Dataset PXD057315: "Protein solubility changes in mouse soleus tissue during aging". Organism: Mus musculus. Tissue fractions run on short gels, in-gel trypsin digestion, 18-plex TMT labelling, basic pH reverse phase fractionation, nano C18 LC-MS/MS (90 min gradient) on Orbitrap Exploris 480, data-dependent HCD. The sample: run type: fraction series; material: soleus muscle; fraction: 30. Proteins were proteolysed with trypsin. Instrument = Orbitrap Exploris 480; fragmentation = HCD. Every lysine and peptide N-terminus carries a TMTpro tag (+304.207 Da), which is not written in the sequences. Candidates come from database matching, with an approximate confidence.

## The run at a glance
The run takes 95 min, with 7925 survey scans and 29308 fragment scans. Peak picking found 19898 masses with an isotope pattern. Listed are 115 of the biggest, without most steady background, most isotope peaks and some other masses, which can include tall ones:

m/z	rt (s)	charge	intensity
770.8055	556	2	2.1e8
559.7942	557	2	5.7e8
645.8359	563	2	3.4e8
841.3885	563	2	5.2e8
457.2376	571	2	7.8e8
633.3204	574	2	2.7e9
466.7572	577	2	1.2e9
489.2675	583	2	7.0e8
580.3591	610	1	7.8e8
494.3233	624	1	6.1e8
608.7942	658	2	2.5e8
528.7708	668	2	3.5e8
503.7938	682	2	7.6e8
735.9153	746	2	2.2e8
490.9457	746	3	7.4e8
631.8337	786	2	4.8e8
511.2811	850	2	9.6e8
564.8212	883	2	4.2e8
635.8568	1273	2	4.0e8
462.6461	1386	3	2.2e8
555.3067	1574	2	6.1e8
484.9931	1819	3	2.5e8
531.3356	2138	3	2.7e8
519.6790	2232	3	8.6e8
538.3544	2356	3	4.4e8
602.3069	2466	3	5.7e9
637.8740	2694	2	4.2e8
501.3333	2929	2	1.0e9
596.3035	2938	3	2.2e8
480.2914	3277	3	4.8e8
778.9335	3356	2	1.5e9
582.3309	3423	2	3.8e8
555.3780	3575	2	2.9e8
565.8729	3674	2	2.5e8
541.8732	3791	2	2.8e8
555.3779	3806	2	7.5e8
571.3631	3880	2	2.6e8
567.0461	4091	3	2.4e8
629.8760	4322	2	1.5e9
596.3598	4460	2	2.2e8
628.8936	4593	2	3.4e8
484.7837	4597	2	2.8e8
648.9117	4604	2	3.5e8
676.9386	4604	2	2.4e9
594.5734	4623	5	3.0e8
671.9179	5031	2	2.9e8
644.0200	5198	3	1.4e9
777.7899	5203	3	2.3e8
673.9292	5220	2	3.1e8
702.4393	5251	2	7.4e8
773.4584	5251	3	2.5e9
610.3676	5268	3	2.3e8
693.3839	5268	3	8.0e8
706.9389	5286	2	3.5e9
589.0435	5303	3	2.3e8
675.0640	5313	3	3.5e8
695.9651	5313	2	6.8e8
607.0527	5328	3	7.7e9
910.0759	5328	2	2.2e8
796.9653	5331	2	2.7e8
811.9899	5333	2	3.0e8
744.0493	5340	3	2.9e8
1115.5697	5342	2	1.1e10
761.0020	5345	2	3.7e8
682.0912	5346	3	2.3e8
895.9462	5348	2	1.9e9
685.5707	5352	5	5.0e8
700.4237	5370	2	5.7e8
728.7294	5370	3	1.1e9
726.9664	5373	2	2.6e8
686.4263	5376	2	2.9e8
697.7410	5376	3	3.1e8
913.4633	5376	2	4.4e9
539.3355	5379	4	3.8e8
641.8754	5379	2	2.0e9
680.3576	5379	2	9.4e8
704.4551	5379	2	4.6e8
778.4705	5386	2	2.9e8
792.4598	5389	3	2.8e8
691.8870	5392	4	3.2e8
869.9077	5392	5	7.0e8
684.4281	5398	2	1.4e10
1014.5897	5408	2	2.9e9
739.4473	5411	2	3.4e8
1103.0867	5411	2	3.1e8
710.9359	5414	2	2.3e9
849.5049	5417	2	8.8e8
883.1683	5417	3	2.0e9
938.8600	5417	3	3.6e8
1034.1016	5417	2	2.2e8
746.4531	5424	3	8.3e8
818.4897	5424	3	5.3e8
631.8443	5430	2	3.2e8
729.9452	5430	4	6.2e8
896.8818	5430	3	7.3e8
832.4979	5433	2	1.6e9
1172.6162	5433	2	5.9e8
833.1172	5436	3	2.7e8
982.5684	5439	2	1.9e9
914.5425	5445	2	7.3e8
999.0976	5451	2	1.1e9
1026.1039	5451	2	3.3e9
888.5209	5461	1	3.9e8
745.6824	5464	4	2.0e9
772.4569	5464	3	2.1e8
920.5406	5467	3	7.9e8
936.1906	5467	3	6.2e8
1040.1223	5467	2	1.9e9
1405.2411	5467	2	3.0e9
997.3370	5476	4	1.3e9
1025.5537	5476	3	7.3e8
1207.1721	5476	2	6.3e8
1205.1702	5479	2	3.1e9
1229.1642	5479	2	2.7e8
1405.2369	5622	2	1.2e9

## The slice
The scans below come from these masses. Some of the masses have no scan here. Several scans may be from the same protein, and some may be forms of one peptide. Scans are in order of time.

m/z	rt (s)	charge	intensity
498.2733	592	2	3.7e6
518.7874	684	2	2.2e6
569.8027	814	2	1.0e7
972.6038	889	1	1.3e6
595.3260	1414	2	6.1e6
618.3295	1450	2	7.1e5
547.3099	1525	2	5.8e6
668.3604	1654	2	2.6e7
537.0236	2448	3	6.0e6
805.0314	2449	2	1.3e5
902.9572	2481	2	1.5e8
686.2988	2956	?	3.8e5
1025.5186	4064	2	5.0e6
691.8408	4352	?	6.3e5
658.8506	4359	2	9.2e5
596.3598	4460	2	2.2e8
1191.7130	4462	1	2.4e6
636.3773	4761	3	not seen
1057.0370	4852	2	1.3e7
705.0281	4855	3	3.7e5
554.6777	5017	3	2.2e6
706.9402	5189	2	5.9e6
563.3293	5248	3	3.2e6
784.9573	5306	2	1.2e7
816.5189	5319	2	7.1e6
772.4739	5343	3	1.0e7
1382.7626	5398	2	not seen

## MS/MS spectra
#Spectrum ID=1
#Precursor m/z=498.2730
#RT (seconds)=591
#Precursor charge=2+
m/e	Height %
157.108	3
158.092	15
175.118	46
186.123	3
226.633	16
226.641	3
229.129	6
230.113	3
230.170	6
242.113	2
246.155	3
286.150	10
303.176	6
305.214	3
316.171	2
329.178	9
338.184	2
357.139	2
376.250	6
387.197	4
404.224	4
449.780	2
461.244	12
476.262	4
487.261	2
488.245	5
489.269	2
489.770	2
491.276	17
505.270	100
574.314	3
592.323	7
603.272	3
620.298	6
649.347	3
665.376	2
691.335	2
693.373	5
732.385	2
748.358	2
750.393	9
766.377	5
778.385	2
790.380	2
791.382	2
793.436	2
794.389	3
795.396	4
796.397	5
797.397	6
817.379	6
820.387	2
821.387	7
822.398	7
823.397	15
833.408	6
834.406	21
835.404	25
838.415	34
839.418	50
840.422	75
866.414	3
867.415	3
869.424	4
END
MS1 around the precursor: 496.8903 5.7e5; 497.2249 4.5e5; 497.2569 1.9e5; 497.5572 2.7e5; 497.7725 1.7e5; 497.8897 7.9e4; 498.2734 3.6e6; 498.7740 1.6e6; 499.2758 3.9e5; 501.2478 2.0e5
Putative peptide: ADTTGAR [99%]
Protein: Adenylosuccinate synthetase isozyme 1 (Adss1, P28650)
Fragment annotation: 157.108 = y1-H2O; 158.092 = y1-NH3; 175.118 = y1; 229.129 = y2-NH3; 230.113 = int TGA; 246.155 = y2; 286.150 = y3-NH3; 303.176 = y3; 305.214 = intact tag; 376.250 = b1; 387.197 = y4-NH3; 404.224 = y4; 487.261 = y5-H2O; 488.245 = y5-NH3; 489.269 = precursor-H2O++; 489.770 = precursor-H2O++ 13C; 491.276 = b2; 505.270 = y5; 574.314 = b3-H2O; 592.323 = b3; 603.272 = y6-NH3; 620.298 = y6; 665.376 = a4; 693.373 = b4; 732.385 = b5-H2O; 750.393 = b5

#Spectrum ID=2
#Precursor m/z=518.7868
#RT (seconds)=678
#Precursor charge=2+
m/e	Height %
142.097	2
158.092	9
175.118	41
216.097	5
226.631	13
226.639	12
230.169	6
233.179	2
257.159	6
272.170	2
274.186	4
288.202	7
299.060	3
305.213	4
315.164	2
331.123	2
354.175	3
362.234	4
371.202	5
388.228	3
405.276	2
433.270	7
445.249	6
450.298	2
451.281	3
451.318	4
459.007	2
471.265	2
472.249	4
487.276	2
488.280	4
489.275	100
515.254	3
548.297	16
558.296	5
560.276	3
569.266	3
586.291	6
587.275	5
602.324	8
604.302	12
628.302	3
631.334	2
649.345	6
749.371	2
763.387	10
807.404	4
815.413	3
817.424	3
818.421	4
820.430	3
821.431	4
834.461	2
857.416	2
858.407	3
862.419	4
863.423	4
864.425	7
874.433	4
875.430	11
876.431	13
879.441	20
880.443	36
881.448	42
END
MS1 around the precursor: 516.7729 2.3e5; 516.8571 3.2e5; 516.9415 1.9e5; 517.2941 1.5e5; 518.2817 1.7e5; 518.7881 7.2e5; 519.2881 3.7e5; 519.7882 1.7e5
Putative peptide: GADTNVR [99%]
Protein: Ankyrin repeat domain-containing protein 2 (Ankrd2, Q9WV06)
Fragment annotation: 158.092 = y1-NH3; 175.118 = y1; 216.097 = int TN; 257.159 = y2-NH3; 274.186 = y2; 305.213 = intact tag; 315.164 = int TNV; 331.123 = int DTN; 362.234 = b1; 371.202 = y3-NH3; 388.228 = y3; 405.276 = a2; 433.270 = b2; 471.265 = y4-H2O; 472.249 = y4-NH3; 489.275 = y4; 548.297 = b3; 586.291 = y5-H2O; 587.275 = y5-NH3; 604.302 = y5; 631.334 = b4-H2O; 649.345 = b4; 763.387 = b5

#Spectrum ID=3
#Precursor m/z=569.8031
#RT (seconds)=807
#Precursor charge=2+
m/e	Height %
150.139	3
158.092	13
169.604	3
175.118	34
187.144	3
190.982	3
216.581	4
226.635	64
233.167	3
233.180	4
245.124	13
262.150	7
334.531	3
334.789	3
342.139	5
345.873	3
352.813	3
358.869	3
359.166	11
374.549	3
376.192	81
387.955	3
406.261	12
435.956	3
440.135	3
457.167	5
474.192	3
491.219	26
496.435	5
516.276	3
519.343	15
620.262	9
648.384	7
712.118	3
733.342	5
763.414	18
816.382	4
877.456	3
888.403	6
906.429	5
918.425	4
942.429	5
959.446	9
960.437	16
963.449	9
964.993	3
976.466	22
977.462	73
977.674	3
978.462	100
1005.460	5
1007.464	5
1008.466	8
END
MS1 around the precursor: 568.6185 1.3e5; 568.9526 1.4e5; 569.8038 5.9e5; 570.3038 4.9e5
Putative peptide: TIEDNSR [99%]
Protein: Uncharacterized protein C4orf54 homolog (E0CYV9) (or a close relative)
Fragment annotation: 158.092 = y1-NH3; 175.118 = y1; 245.124 = y2-NH3; 262.150 = y2; 359.166 = y3-NH3; 376.192 = y3; 406.261 = b1; 474.192 = y4-NH3; 491.219 = y4; 519.343 = b2; 620.262 = y5; 648.384 = b3; 733.342 = y6; 763.414 = b4; 877.456 = b5

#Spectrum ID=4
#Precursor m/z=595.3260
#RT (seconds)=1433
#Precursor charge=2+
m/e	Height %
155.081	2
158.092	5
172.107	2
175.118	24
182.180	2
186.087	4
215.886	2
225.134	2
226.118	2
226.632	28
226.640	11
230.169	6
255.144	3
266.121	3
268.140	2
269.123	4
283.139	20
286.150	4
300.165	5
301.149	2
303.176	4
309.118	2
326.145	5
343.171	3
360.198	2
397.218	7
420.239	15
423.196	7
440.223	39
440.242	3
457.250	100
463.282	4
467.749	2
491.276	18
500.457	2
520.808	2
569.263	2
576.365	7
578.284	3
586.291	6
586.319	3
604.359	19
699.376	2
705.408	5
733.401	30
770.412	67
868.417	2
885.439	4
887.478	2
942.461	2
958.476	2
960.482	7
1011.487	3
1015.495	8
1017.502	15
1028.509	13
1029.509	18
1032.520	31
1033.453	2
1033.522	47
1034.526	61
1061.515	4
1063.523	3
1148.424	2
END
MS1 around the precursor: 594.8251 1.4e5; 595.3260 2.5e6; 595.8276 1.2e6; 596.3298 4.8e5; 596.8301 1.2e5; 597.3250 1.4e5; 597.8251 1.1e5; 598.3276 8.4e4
Putative peptide: DALEPGQR [99%]
Protein: Adenine phosphoribosyltransferase (Aprt, P08030)
Fragment annotation: 155.081 = int PG; 158.092 = y1-NH3; 175.118 = y1; 186.087 = int GQ; 283.139 = int PGQ; 286.150 = y2-NH3; 303.176 = y2; 343.171 = y3-NH3; 360.198 = y3; 420.239 = b1; 440.223 = y4-NH3; 457.250 = y4; 463.282 = a2; 491.276 = b2; 569.263 = y5-NH3; 576.365 = a3; 586.291 = y5; 586.319 = precursor-H2O++; 604.359 = b3; 699.376 = y6; 705.408 = a4; 733.401 = b4; 770.412 = y7; 887.478 = b6

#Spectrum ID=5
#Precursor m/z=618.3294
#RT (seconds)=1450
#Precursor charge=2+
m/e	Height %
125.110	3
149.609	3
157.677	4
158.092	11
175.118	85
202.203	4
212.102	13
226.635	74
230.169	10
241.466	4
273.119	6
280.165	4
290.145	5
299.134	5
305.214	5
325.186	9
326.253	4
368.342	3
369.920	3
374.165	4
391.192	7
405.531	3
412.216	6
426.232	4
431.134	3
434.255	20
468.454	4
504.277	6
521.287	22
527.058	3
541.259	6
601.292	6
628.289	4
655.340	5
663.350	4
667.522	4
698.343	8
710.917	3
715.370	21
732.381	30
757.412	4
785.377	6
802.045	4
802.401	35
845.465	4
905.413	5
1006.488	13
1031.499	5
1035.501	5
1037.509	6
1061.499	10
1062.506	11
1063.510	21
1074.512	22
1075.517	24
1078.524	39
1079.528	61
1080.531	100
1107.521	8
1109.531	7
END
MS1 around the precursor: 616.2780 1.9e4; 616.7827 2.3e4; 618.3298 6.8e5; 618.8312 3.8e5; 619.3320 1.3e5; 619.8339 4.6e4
Putative peptide: ESPNITDR [99%]
Protein: Isoleucine--tRNA ligase, cytoplasmic (Iars1, Q8BU30)
Fragment annotation: 158.092 = y1-NH3; 175.118 = y1; 273.119 = y2-NH3; 290.145 = y2; 299.134 = int SPN; 305.214 = intact tag; 325.186 = int PNI; 374.165 = y3-NH3; 391.192 = y3; 412.216 = int SPNI; 426.232 = int PNIT; 434.255 = b1; 504.277 = y4; 521.287 = b2; 541.259 = int PNITD; 601.292 = y5-NH3; 698.343 = y6-NH3; 715.370 = y6; 732.381 = b4; 785.377 = y7-NH3; 802.401 = y7; 845.465 = b5

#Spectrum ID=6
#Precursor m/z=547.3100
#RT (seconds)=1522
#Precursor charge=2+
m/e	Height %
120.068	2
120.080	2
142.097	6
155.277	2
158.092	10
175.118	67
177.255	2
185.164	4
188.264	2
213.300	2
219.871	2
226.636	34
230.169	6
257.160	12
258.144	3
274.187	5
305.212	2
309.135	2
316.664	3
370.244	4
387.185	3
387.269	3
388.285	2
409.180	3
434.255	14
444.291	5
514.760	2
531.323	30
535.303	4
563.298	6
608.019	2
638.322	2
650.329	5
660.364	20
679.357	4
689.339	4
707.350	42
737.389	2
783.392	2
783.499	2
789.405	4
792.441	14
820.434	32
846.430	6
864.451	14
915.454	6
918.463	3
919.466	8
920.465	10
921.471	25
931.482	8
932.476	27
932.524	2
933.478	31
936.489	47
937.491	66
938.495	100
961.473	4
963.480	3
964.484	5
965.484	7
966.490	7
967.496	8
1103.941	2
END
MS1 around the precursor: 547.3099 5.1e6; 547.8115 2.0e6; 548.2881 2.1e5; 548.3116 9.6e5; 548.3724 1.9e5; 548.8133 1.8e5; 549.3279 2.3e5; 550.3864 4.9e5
Putative peptide: EESGLVR [99%]
Protein: Large ribosomal subunit protein uL10m (Mrpl10, Q3TBW2)
Fragment annotation: 158.092 = y1-NH3; 175.118 = y1; 257.160 = y2-NH3; 258.144 = int SGL; 274.187 = y2; 305.212 = intact tag; 370.244 = y3-NH3; 387.185 = int ESGL; 387.269 = y3; 434.255 = b1; 444.291 = y4; 531.323 = y5; 535.303 = a2; 563.298 = b2; 650.329 = b3; 660.364 = y6; 679.357 = a4; 689.339 = b4-H2O; 707.350 = b4; 792.441 = a5; 820.434 = b5

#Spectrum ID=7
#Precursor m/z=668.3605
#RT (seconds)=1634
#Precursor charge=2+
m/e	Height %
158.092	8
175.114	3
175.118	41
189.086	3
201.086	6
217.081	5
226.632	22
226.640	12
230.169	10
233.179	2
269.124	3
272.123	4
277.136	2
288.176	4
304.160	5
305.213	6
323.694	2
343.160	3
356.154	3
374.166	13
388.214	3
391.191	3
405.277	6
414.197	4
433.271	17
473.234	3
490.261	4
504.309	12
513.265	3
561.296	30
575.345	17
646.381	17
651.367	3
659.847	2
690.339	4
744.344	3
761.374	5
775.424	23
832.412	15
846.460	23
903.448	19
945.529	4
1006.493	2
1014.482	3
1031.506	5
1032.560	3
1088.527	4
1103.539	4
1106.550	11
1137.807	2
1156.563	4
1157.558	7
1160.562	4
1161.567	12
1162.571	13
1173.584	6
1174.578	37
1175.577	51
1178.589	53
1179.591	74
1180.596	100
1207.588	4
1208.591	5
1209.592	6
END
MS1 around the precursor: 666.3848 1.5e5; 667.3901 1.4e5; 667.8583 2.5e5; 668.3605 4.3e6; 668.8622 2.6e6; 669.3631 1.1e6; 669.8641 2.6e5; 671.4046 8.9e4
Putative peptide: QAAAEAVSER [99%]
Protein: Sarcolemmal membrane-associated protein (Slmap, Q3URD3)
Fragment annotation: 158.092 = y1-NH3; 175.118 = y1; 272.123 = int AAE; 304.160 = y2; 305.213 = intact tag; 343.160 = int AAAE; 374.166 = y3-NH3; 391.191 = y3; 405.277 = a1; 433.271 = b1; 473.234 = y4-NH3; 490.261 = y4; 504.309 = b2; 561.296 = y5; 575.345 = b3; 646.381 = b4; 659.847 = precursor-NH3++; 690.339 = y6; 744.344 = y7-NH3; 761.374 = y7; 775.424 = b5; 832.412 = y8; 846.460 = b6; 903.448 = y9; 945.529 = b7; 1032.560 = b8

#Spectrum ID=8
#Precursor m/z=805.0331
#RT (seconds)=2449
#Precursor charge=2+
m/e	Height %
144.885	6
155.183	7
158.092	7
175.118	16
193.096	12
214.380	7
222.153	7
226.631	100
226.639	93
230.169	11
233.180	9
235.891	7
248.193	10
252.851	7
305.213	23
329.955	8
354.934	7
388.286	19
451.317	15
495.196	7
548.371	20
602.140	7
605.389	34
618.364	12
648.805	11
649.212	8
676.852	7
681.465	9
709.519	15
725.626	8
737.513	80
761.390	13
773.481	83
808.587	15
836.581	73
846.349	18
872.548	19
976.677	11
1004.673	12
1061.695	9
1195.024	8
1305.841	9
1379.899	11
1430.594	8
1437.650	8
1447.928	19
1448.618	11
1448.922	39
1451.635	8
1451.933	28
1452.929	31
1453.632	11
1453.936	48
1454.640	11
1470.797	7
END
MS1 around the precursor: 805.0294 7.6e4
Putative peptide: KVPAGPK [90%]
Protein: Large ribosomal subunit protein uL30 (Rpl7, P14148)
Fragment annotation: 305.213 = intact tag; 451.317 = y1; 548.371 = y2; 605.389 = y3; 709.519 = a1; 737.513 = b1; 773.481 = y5; 808.587 = a2; 836.581 = b2; 872.548 = y6; 976.677 = a4; 1004.673 = b4; 1061.695 = b5

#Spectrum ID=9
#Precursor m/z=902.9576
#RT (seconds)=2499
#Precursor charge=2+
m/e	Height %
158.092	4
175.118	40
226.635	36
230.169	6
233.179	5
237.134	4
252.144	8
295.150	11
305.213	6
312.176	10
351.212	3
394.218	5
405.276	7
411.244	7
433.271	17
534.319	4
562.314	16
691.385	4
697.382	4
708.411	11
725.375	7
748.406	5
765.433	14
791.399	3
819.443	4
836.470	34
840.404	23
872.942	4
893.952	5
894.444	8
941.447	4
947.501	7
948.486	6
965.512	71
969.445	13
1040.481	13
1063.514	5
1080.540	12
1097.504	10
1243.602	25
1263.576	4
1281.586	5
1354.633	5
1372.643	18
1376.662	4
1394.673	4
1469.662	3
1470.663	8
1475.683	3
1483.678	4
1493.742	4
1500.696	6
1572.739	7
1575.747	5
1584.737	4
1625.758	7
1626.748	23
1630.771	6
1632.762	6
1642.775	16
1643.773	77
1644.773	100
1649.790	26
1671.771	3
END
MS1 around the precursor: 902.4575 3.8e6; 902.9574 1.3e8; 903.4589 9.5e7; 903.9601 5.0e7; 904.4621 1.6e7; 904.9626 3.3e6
Putative peptide: QEYDEAGPSIVHR [99%]
Protein: Actin, alpha skeletal muscle (Acta1, P68134) (or a close relative)
Fragment annotation: 158.092 = y1-NH3; 175.118 = y1; 237.134 = int VH; 295.150 = y2-NH3; 305.213 = intact tag; 312.176 = y2; 394.218 = y3-NH3; 405.276 = a1; 411.244 = y3; 433.271 = b1; 534.319 = a2; 562.314 = b2; 691.385 = y6-NH3; 697.382 = a3; 708.411 = y6; 725.375 = b3; 748.406 = y7-NH3; 765.433 = y7; 819.443 = y8-NH3; 836.470 = y8; 840.404 = b4; 893.952 = precursor-H2O++; 894.444 = precursor-NH3++; 941.447 = a5; 947.501 = y9-H2O; 948.486 = y9-NH3; 965.512 = y9; 969.445 = b5; 1040.481 = b6; 1063.514 = y10-NH3; 1080.540 = y10; 1097.504 = b7; 1243.602 = y11; 1263.576 = b9-H2O; 1281.586 = b9; 1354.633 = y12-H2O; 1372.643 = y12; 1376.662 = b10-H2O; 1394.673 = b10; 1493.742 = b11

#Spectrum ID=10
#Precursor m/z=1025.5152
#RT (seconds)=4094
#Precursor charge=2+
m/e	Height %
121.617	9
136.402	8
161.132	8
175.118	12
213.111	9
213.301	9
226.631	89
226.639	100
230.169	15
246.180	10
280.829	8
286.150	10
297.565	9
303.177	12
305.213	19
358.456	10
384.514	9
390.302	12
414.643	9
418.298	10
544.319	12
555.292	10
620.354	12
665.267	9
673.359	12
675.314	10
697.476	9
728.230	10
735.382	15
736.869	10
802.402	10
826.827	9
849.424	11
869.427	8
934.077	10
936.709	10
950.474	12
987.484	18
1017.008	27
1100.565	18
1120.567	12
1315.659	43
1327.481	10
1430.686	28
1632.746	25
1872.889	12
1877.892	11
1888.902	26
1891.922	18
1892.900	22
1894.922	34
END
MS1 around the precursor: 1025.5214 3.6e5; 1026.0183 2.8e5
Putative peptide: LSDDNTIGQEEIQQR [99%]
Protein: Spectrin alpha chain, non-erythrocytic 1 (Sptan1, P16546)
Fragment annotation: 175.118 = y1; 286.150 = y2-NH3; 303.177 = y2; 305.213 = intact tag; 390.302 = a1; 418.298 = b1; 544.319 = y4; 620.354 = b3; 673.359 = y5; 735.382 = b4; 802.402 = y6; 849.424 = b5; 950.474 = b6; 987.484 = y8; 1017.008 = precursor-NH3++; 1100.565 = y9; 1120.567 = b8; 1315.659 = y11; 1430.686 = y12; 1632.746 = y14

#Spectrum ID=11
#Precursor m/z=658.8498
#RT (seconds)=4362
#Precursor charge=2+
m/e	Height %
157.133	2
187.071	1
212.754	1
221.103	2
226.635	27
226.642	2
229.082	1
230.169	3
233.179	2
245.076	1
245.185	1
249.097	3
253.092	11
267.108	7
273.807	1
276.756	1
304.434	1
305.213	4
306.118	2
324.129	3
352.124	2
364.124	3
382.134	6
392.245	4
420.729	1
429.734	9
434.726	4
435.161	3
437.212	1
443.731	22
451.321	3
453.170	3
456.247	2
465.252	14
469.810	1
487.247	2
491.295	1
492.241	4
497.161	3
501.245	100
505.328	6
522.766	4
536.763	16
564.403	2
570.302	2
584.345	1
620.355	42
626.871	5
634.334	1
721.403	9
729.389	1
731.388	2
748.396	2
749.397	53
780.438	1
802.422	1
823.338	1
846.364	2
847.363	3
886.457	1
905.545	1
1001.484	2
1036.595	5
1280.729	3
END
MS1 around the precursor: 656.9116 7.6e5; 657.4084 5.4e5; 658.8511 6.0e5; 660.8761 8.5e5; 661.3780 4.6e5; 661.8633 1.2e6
Putative peptide: SIDEHDAII [80%]
Protein: Porimin (Tmem123, Q91Z22), if the peptide is right
Fragment annotation: 187.071 = int DA; 245.076 = int DE; 245.185 = y2; 249.097 = int EH-H2O; 253.092 = int HD; 267.108 = int EH; 305.213 = intact tag; 324.129 = int HDA; 364.124 = int DEH-H2O; 382.134 = int DEH; 392.245 = b1; 434.726 = b5-H2O++; 437.212 = int HDAI; 443.731 = b5++; 453.170 = int EHDA; 492.241 = b6-H2O++; 497.161 = int DEHD; 501.245 = b6++; 505.328 = b2; 536.763 = b7++; 620.355 = b3; 721.403 = a4; 731.388 = b4-H2O; 749.397 = b4; 886.457 = b5; 1001.484 = b6

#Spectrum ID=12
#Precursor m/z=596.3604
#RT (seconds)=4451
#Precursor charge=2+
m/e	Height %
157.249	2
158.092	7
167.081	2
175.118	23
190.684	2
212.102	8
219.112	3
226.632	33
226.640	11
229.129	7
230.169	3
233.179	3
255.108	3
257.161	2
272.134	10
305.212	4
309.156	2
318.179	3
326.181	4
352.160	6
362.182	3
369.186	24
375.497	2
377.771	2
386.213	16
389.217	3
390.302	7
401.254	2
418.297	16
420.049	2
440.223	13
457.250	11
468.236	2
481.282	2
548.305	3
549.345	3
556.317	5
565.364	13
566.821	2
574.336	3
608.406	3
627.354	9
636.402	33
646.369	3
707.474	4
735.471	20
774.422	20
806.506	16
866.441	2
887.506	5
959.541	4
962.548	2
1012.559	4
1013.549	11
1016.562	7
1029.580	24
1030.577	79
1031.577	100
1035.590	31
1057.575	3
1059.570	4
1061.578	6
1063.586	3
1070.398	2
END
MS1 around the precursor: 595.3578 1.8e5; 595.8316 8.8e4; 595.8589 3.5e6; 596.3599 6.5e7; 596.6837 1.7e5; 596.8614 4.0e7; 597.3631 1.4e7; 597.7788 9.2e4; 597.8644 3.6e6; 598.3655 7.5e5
Putative peptide: LFAVAPNR [99%]
Protein: Collagen alpha-2(VI) chain (Col6a2, Q02788)
Fragment annotation: 158.092 = y1-NH3; 175.118 = y1; 229.129 = y4++; 272.134 = y2-NH3; 305.212 = intact tag; 318.179 = int FAV; 369.186 = y3-NH3; 386.213 = y3; 389.217 = int FAVA; 390.302 = a1; 418.297 = b1; 440.223 = y4-NH3; 457.250 = y4; 556.317 = y5; 565.364 = b2; 608.406 = a3; 627.354 = y6; 636.402 = b3; 707.474 = a4; 735.471 = b4; 774.422 = y7; 806.506 = b5

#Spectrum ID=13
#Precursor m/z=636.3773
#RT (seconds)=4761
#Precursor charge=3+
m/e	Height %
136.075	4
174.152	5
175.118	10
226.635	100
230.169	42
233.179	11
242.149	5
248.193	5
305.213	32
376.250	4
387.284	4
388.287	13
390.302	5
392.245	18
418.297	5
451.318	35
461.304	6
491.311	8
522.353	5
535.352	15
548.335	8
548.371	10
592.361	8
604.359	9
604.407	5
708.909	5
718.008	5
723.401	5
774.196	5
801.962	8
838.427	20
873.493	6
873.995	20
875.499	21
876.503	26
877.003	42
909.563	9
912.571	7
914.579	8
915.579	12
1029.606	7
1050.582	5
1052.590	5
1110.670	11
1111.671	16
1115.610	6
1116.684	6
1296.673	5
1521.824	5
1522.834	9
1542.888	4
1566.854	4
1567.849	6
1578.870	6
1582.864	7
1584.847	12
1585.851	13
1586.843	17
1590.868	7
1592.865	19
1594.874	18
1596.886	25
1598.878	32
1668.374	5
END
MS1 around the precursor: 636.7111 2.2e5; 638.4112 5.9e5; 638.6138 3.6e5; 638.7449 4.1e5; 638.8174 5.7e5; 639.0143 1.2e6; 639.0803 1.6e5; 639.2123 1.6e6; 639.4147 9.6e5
Putative peptide: SVTMDKWK [90%]
Protein: ADP-ribosylation factor GTPase-activating protein 1 (Arfgap1, Q9EPJ9)
Fragment annotation: 305.213 = intact tag; 392.245 = b1; 451.318 = y1; 491.311 = b2; 535.352 = y3++; 592.361 = b3; 708.909 = y6++; 723.401 = b4; 838.427 = b5

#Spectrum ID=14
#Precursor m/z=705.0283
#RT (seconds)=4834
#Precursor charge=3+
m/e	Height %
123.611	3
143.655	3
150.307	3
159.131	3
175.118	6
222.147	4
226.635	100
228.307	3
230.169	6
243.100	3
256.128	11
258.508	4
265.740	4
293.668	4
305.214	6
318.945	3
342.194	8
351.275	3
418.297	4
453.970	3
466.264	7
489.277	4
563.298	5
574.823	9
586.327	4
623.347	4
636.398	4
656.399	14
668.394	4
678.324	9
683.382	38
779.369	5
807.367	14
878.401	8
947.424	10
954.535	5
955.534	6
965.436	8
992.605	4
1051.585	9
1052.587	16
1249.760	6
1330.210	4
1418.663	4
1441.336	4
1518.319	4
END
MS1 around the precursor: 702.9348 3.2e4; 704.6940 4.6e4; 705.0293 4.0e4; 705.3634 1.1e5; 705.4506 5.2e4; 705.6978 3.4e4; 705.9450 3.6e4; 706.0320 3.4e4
Putative peptide: EEDEASPPSALPPGLGSR [99%]
Protein: MyBP-C slow (Mybpc1, G0YZM8)
Fragment annotation: 175.118 = y1; 256.128 = int ASP; 293.668 = y6++; 305.214 = intact tag; 342.194 = y7++; 466.264 = int PPSAL; 489.277 = y5; 563.298 = b2; 574.823 = y12++; 586.327 = y6; 678.324 = b3; 683.382 = y7; 779.369 = a4; 807.367 = b4; 878.401 = b5; 947.424 = b6-H2O; 954.535 = y10; 955.534 = y10 13C; 965.436 = b6; 1051.585 = y11

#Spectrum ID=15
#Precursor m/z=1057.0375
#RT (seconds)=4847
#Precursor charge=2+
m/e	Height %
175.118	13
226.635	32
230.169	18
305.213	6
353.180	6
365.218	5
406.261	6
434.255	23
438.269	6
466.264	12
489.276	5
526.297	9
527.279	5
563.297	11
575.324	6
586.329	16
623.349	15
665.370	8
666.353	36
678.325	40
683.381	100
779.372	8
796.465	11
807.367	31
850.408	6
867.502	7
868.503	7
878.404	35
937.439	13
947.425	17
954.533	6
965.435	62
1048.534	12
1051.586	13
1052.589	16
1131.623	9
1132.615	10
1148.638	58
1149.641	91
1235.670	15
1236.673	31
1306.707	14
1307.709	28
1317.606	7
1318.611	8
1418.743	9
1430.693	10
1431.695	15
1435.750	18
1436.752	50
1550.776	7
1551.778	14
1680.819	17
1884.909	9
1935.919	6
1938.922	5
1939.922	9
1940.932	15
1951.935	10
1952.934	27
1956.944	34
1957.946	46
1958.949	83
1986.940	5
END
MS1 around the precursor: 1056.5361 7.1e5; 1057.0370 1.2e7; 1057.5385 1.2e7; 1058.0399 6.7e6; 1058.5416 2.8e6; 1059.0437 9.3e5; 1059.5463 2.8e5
Same neutral mass as scan 14, in a different charge state and at about the same time. The peaks in common include scan 14's b5, b6, y1, y5, y6, y7, y10 and y11.
Putative peptide: EEDEASPPSALPPGLGSR [99%]
Protein: MyBP-C slow (Mybpc1, G0YZM8)
Fragment annotation: 175.118 = y1; 305.213 = intact tag; 353.180 = int ASPP; 365.218 = int LPPG; 406.261 = a1; 434.255 = b1; 466.264 = int PPSAL; 489.276 = y5; 526.297 = y11++; 563.297 = b2; 586.329 = y6; 665.370 = y7-H2O; 666.353 = y7-NH3; 678.325 = b3; 683.381 = y7; 779.372 = a4; 796.465 = y8; 807.367 = b4; 850.408 = a5; 867.502 = y9; 868.503 = y9 13C; 878.404 = b5; 937.439 = a6; 947.425 = b6-H2O; 954.533 = y10; 965.435 = b6; 1051.586 = y11; 1052.589 = y11 13C; 1148.638 = y12; 1235.670 = y13; 1306.707 = y14; 1317.606 = b10; 1318.611 = b10 13C; 1430.693 = b11; 1431.695 = b11 13C; 1435.750 = y15; 1550.776 = y16

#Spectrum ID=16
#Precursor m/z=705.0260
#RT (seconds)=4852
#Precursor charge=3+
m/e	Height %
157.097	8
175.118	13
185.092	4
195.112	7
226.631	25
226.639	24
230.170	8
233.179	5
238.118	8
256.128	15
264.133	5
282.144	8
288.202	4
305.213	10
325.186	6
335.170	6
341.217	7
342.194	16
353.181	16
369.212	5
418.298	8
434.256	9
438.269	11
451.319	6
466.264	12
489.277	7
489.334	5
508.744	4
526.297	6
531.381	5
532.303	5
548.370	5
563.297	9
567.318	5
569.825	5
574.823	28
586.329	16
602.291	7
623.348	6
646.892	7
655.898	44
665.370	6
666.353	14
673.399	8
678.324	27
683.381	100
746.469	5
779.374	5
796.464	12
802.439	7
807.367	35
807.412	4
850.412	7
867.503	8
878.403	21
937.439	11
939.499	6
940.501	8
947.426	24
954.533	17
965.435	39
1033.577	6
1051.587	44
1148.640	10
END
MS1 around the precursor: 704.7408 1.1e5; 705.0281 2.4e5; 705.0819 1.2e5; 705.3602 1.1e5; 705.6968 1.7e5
The same neutral mass as scan 15, at another charge and at about the same time. Shared peaks include scan 15's y6, y7, y8, y9, y10, y11, y11++ and y12.
Putative peptide: EEDEASPPSALPPGLGSR [99%]
Protein: MyBP-C slow (Mybpc1, G0YZM8)
Fragment annotation: 157.097 = int SP-CO; 175.118 = y1; 185.092 = int SP; 195.112 = int PP; 238.118 = int ASP-H2O; 256.128 = int ASP; 264.133 = int SPP-H2O; 282.144 = int SPP; 305.213 = intact tag; 325.186 = int PGLG; 342.194 = y7++; 353.181 = int ASPP; 369.212 = int PSAL; 434.256 = b1; 466.264 = int PPSAL; 489.277 = y5; 526.297 = y11++; 563.297 = b2; 574.823 = y12++; 586.329 = y6; 665.370 = y7-H2O; 666.353 = y7-NH3; 678.324 = b3; 683.381 = y7; 779.374 = a4; 796.464 = y8; 807.367 = b4; 850.412 = a5; 867.503 = y9; 878.403 = b5; 937.439 = a6; 947.426 = b6-H2O; 954.533 = y10; 965.435 = b6; 1033.577 = y11-H2O; 1051.587 = y11; 1148.640 = y12

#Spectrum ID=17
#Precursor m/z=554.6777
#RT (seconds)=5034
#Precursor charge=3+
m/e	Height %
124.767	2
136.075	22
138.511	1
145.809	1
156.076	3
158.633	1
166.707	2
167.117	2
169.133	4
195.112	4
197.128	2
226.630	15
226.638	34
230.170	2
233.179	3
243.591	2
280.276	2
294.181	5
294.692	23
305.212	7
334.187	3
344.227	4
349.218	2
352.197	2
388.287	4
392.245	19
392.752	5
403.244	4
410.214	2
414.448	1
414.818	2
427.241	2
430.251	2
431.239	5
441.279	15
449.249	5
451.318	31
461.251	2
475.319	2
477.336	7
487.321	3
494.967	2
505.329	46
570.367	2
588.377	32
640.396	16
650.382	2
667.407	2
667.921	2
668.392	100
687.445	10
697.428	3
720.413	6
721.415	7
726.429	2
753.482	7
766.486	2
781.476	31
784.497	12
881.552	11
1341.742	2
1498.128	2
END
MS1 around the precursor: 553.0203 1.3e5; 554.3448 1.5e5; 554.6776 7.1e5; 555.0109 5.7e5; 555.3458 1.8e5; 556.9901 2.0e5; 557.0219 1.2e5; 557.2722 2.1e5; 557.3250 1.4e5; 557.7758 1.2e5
Putative peptide: SLYIPPVHK [99%]
Protein: Uncharacterized protein C4orf54 homolog (E0CYV9)
Fragment annotation: 136.075 = imm(Y); 167.117 = int PP-CO; 169.133 = int PV-CO; 195.112 = int PP; 197.128 = int PV; 294.181 = int PPV; 294.692 = y2++; 305.212 = intact tag; 334.187 = int PVH; 344.227 = y3++; 392.245 = b1; 392.752 = y4++; 431.239 = int PPVH; 441.279 = y5++; 451.318 = y1; 477.336 = a2; 487.321 = b2-H2O; 505.329 = b2; 570.367 = y2-H2O; 588.377 = y2; 640.396 = a3; 650.382 = b3-H2O; 668.392 = b3; 687.445 = y3; 753.482 = a4; 766.486 = y4-H2O; 781.476 = b4; 784.497 = y4; 881.552 = y5

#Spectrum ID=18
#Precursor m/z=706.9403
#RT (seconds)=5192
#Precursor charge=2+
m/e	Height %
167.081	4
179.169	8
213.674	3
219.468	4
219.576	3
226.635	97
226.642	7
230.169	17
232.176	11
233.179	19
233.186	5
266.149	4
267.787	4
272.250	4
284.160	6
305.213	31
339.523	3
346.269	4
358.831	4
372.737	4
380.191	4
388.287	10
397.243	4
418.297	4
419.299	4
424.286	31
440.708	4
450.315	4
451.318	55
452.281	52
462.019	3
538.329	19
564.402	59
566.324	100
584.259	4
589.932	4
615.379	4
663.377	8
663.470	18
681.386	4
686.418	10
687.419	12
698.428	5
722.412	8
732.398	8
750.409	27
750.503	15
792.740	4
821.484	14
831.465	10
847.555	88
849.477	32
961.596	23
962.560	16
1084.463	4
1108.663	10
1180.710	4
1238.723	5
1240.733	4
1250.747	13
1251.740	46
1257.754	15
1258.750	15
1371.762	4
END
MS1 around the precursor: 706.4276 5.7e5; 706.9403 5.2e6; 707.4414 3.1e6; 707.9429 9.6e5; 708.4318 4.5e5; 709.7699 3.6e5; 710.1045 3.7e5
Putative peptide: FNPSVLK [99%]
Protein: Isoform 2 of LIM domain-binding protein 3 (Ldb3, Q9JKS4-2) (or a close relative)
Fragment annotation: 266.149 = int PSV-H2O; 284.160 = int PSV; 305.213 = intact tag; 397.243 = int PSVL; 451.318 = y1; 452.281 = b1; 538.329 = a2; 564.402 = y2; 566.324 = b2; 663.377 = b3; 663.470 = y3; 698.428 = precursor-NH3++; 722.412 = a4; 732.398 = b4-H2O; 750.409 = b4; 750.503 = y4; 821.484 = a5; 831.465 = b5-H2O; 847.555 = y5; 849.477 = b5; 961.596 = y6; 962.560 = b6

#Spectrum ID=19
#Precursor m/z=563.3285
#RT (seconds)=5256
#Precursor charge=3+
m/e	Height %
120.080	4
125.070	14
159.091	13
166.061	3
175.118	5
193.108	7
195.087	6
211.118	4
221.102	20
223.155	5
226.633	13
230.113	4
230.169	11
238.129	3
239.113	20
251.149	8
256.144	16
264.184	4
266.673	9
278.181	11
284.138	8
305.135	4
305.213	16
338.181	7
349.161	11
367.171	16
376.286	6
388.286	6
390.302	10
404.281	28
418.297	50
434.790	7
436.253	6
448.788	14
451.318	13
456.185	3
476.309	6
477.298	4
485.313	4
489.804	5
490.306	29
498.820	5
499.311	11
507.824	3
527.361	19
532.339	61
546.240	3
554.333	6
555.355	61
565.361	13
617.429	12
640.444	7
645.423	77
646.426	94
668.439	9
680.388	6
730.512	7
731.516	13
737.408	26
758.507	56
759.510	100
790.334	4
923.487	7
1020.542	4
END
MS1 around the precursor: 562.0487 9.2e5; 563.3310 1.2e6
Putative peptide: LHIPWGDNK [99%]
Protein: Guanine nucleotide-binding protein subunit alpha-13 (Gna13, P27601)
Fragment annotation: 159.091 = imm(W); 278.181 = b2++; 305.213 = intact tag; 390.302 = a1; 418.297 = b1; 451.318 = y1; 456.185 = int PWGD; 527.361 = a2; 555.355 = b2; 565.361 = y2; 640.444 = a3; 668.439 = b3; 680.388 = y3; 737.408 = y4; 923.487 = y5; 1020.542 = y6

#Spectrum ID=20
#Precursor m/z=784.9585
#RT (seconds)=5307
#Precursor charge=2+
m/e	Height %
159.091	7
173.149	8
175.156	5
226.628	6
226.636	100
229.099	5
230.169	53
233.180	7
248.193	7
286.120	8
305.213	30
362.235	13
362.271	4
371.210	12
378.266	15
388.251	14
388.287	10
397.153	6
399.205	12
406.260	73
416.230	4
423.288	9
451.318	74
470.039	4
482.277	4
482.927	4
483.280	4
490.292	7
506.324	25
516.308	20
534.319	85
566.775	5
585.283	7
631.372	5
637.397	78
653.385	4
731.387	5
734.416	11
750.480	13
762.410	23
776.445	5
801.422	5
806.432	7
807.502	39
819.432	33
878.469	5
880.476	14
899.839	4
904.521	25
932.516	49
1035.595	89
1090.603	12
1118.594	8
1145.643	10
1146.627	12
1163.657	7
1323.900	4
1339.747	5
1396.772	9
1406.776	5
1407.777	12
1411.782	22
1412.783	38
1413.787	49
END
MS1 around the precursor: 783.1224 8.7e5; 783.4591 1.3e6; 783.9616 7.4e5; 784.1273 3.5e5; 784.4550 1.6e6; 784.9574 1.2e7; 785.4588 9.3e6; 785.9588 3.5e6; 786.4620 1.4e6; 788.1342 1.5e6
Putative peptide: TQPMGLWK [99%]
Protein: Alpha-methylacyl-CoA racemase (Amacr, O09174)
Fragment annotation: 159.091 = imm(W); 229.099 = int PM; 286.120 = int PMG; 305.213 = intact tag; 378.266 = a1; 399.205 = int PMGL; 406.260 = b1; 451.318 = y1; 506.324 = a2; 516.308 = b2-H2O; 534.319 = b2; 585.283 = int PMGLW; 631.372 = b3; 637.397 = y2; 734.416 = a4; 750.480 = y3; 762.410 = b4; 776.445 = precursor-NH3++; 801.422 = b5-H2O; 807.502 = y4; 819.432 = b5; 904.521 = a6; 932.516 = b6; 1035.595 = y6; 1090.603 = a7; 1118.594 = b7; 1146.627 = y7-NH3; 1163.657 = y7

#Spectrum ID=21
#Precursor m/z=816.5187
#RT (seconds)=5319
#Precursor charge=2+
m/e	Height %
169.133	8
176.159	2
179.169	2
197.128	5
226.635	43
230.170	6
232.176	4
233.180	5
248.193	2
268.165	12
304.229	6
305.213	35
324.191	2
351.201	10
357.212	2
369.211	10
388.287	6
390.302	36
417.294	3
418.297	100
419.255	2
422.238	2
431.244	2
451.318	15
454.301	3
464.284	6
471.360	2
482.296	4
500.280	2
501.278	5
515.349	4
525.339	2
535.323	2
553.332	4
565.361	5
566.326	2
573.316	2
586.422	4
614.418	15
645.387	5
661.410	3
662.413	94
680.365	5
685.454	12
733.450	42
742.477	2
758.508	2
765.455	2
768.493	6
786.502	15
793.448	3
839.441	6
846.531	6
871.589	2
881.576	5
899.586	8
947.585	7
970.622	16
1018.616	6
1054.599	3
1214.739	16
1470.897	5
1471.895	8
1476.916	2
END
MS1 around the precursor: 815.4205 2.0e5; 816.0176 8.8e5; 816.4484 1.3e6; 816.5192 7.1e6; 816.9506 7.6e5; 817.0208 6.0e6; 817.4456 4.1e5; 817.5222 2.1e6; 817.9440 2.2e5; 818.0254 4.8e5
Putative peptide: LPVATIAPNK [99%]
Protein: Uncharacterized protein C4orf54 homolog (E0CYV9)
Fragment annotation: 169.133 = int PV-CO; 197.128 = int PV; 268.165 = int PVA; 305.213 = intact tag; 357.212 = int ATIA; 369.211 = int PVAT; 390.302 = a1; 418.297 = b1; 451.318 = y1; 482.296 = int PVATI; 515.349 = b2; 553.332 = int PVATIA; 565.361 = y2; 586.422 = a3; 614.418 = b3; 645.387 = y3-NH3; 662.413 = y3; 685.454 = b4; 733.450 = y4; 758.508 = a5; 768.493 = b5-H2O; 786.502 = b5; 846.531 = y5; 871.589 = a6; 881.576 = b6-H2O; 899.586 = b6; 947.585 = y6; 970.622 = b7; 1018.616 = y7; 1214.739 = y9

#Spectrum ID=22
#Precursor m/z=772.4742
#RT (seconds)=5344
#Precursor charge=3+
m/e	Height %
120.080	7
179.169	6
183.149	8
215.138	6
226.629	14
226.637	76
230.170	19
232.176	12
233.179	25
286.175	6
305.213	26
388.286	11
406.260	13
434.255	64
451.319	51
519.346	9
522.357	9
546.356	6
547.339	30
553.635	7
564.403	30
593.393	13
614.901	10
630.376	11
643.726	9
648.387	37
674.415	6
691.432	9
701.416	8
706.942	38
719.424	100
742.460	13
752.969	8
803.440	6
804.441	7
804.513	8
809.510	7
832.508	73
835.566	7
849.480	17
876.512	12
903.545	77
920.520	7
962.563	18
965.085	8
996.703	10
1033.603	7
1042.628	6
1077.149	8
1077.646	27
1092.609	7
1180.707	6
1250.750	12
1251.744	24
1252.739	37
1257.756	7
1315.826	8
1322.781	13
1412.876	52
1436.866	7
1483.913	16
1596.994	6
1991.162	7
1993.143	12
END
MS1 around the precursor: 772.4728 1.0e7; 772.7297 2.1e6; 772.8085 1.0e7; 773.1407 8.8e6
Putative peptide: EITALAPSTMKIK [99%]
Protein: Actin, alpha skeletal muscle (Acta1, P68134) (or a close relative)
Fragment annotation: 215.138 = int IT; 286.175 = int ITA; 305.213 = intact tag; 406.260 = a1; 434.255 = b1; 451.319 = y1; 519.346 = a2; 547.339 = b2; 564.403 = y2; 614.901 = y5++; 630.376 = b3-H2O; 648.387 = b3; 691.432 = a4; 701.416 = b4-H2O; 706.942 = y7++; 719.424 = b4; 742.460 = y8++; 804.513 = a5; 832.508 = b5; 849.480 = int PSTMK; 876.512 = b11++; 903.545 = b6; 962.563 = int PSTMKI; 996.703 = y3; 1315.826 = y6; 1412.876 = y7; 1483.913 = y8; 1596.994 = y9

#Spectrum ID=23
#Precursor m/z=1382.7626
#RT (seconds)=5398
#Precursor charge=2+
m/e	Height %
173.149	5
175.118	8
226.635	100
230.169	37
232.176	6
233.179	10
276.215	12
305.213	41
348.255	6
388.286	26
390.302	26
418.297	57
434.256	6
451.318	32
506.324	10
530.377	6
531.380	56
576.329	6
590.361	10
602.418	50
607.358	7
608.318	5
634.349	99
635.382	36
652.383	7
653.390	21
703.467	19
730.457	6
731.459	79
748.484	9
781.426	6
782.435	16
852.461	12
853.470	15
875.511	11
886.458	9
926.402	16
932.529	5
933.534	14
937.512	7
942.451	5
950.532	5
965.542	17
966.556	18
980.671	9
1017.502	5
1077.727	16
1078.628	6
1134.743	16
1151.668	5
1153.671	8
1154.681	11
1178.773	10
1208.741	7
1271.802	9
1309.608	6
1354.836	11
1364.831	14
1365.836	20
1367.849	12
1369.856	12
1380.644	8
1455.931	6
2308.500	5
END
Putative peptide: DGVYFMYEALHGPPKK [90%]
Protein: Adenylosuccinate synthetase isozyme 1 (Adss1, P28650)
Fragment annotation: 305.213 = intact tag; 451.318 = y1; 576.329 = b3; 886.458 = b5; 980.671 = y3; 1017.502 = b6; 1077.727 = y4; 1134.743 = y5; 1271.802 = y6; 1309.608 = b8; 1367.849 = y7-NH3; 1380.644 = b9; 1455.931 = y8

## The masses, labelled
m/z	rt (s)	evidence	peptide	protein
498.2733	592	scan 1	ADTTGAR	Adss1
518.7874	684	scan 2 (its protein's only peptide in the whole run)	GADTNVR	Ankrd2 (rests on one peptide)
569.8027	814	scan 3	TIEDNSR	Uncharacterized protein C4orf54 homolog (E0CYV9) (or a close relative)
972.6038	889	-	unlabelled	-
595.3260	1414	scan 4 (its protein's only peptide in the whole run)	DALEPGQR	Aprt (rests on one peptide)
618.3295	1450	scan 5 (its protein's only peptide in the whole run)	ESPNITDR	Iars1 (rests on one peptide)
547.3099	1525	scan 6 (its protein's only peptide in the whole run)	EESGLVR	Mrpl10 (rests on one peptide)
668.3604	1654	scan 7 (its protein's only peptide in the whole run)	QAAAEAVSER	Slmap (rests on one peptide)
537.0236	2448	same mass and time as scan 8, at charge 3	KVPAGPK	Rpl7
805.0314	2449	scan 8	KVPAGPK	Rpl7
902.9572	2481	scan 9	QEYDEAGPSIVHR	Acta1 (or a close relative)
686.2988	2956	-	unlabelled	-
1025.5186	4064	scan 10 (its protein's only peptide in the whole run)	LSDDNTIGQEEIQQR	Sptan1 (rests on one peptide)
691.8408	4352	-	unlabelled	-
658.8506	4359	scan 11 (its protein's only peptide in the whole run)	SIDEHDAII (uncertain)	Tmem123, if the peptide is right (rests on one peptide)
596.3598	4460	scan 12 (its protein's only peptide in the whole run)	LFAVAPNR	Col6a2 (rests on one peptide)
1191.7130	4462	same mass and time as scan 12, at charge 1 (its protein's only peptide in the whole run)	LFAVAPNR	Col6a2 (rests on one peptide)
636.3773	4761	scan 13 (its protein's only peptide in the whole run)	SVTMDKWK	Arfgap1 (rests on one peptide)
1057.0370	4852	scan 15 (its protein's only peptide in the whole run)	EEDEASPPSALPPGLGSR	Mybpc1 (rests on one peptide)
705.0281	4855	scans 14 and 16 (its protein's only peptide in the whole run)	EEDEASPPSALPPGLGSR	Mybpc1 (rests on one peptide)
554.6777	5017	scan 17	SLYIPPVHK	Uncharacterized protein C4orf54 homolog (E0CYV9)
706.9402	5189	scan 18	FNPSVLK	Ldb3 (or a close relative)
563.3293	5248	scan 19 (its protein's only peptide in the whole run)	LHIPWGDNK	Gna13 (rests on one peptide)
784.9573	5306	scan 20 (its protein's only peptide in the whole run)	TQPMGLWK	Amacr (rests on one peptide)
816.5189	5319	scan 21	LPVATIAPNK	Uncharacterized protein C4orf54 homolog (E0CYV9)
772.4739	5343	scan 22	EITALAPSTMKIK	Acta1 (or a close relative)
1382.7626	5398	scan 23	DGVYFMYEALHGPPKK	Adss1

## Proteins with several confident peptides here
- Scans 1 and 23: 2 peptides of Adenylosuccinate synthetase isozyme 1 (Adss1, P28650). These scans cover residues 234-249 and 411-417 of its 457 residues.
- Scans 3, 17 and 21: 3 peptides of Uncharacterized protein C4orf54 homolog (E0CYV9). These scans cover residues 1055-1061, 1193-1202 and 1362-1370 of its 1786 residues. 1 of the peptides could also come from a close relative.
- Scans 9 and 22: 2 peptides of Actin, alpha skeletal muscle (Acta1, P68134). These scans cover residues 318-330 and 362-374 of its 377 residues. Each could also come from a close relative.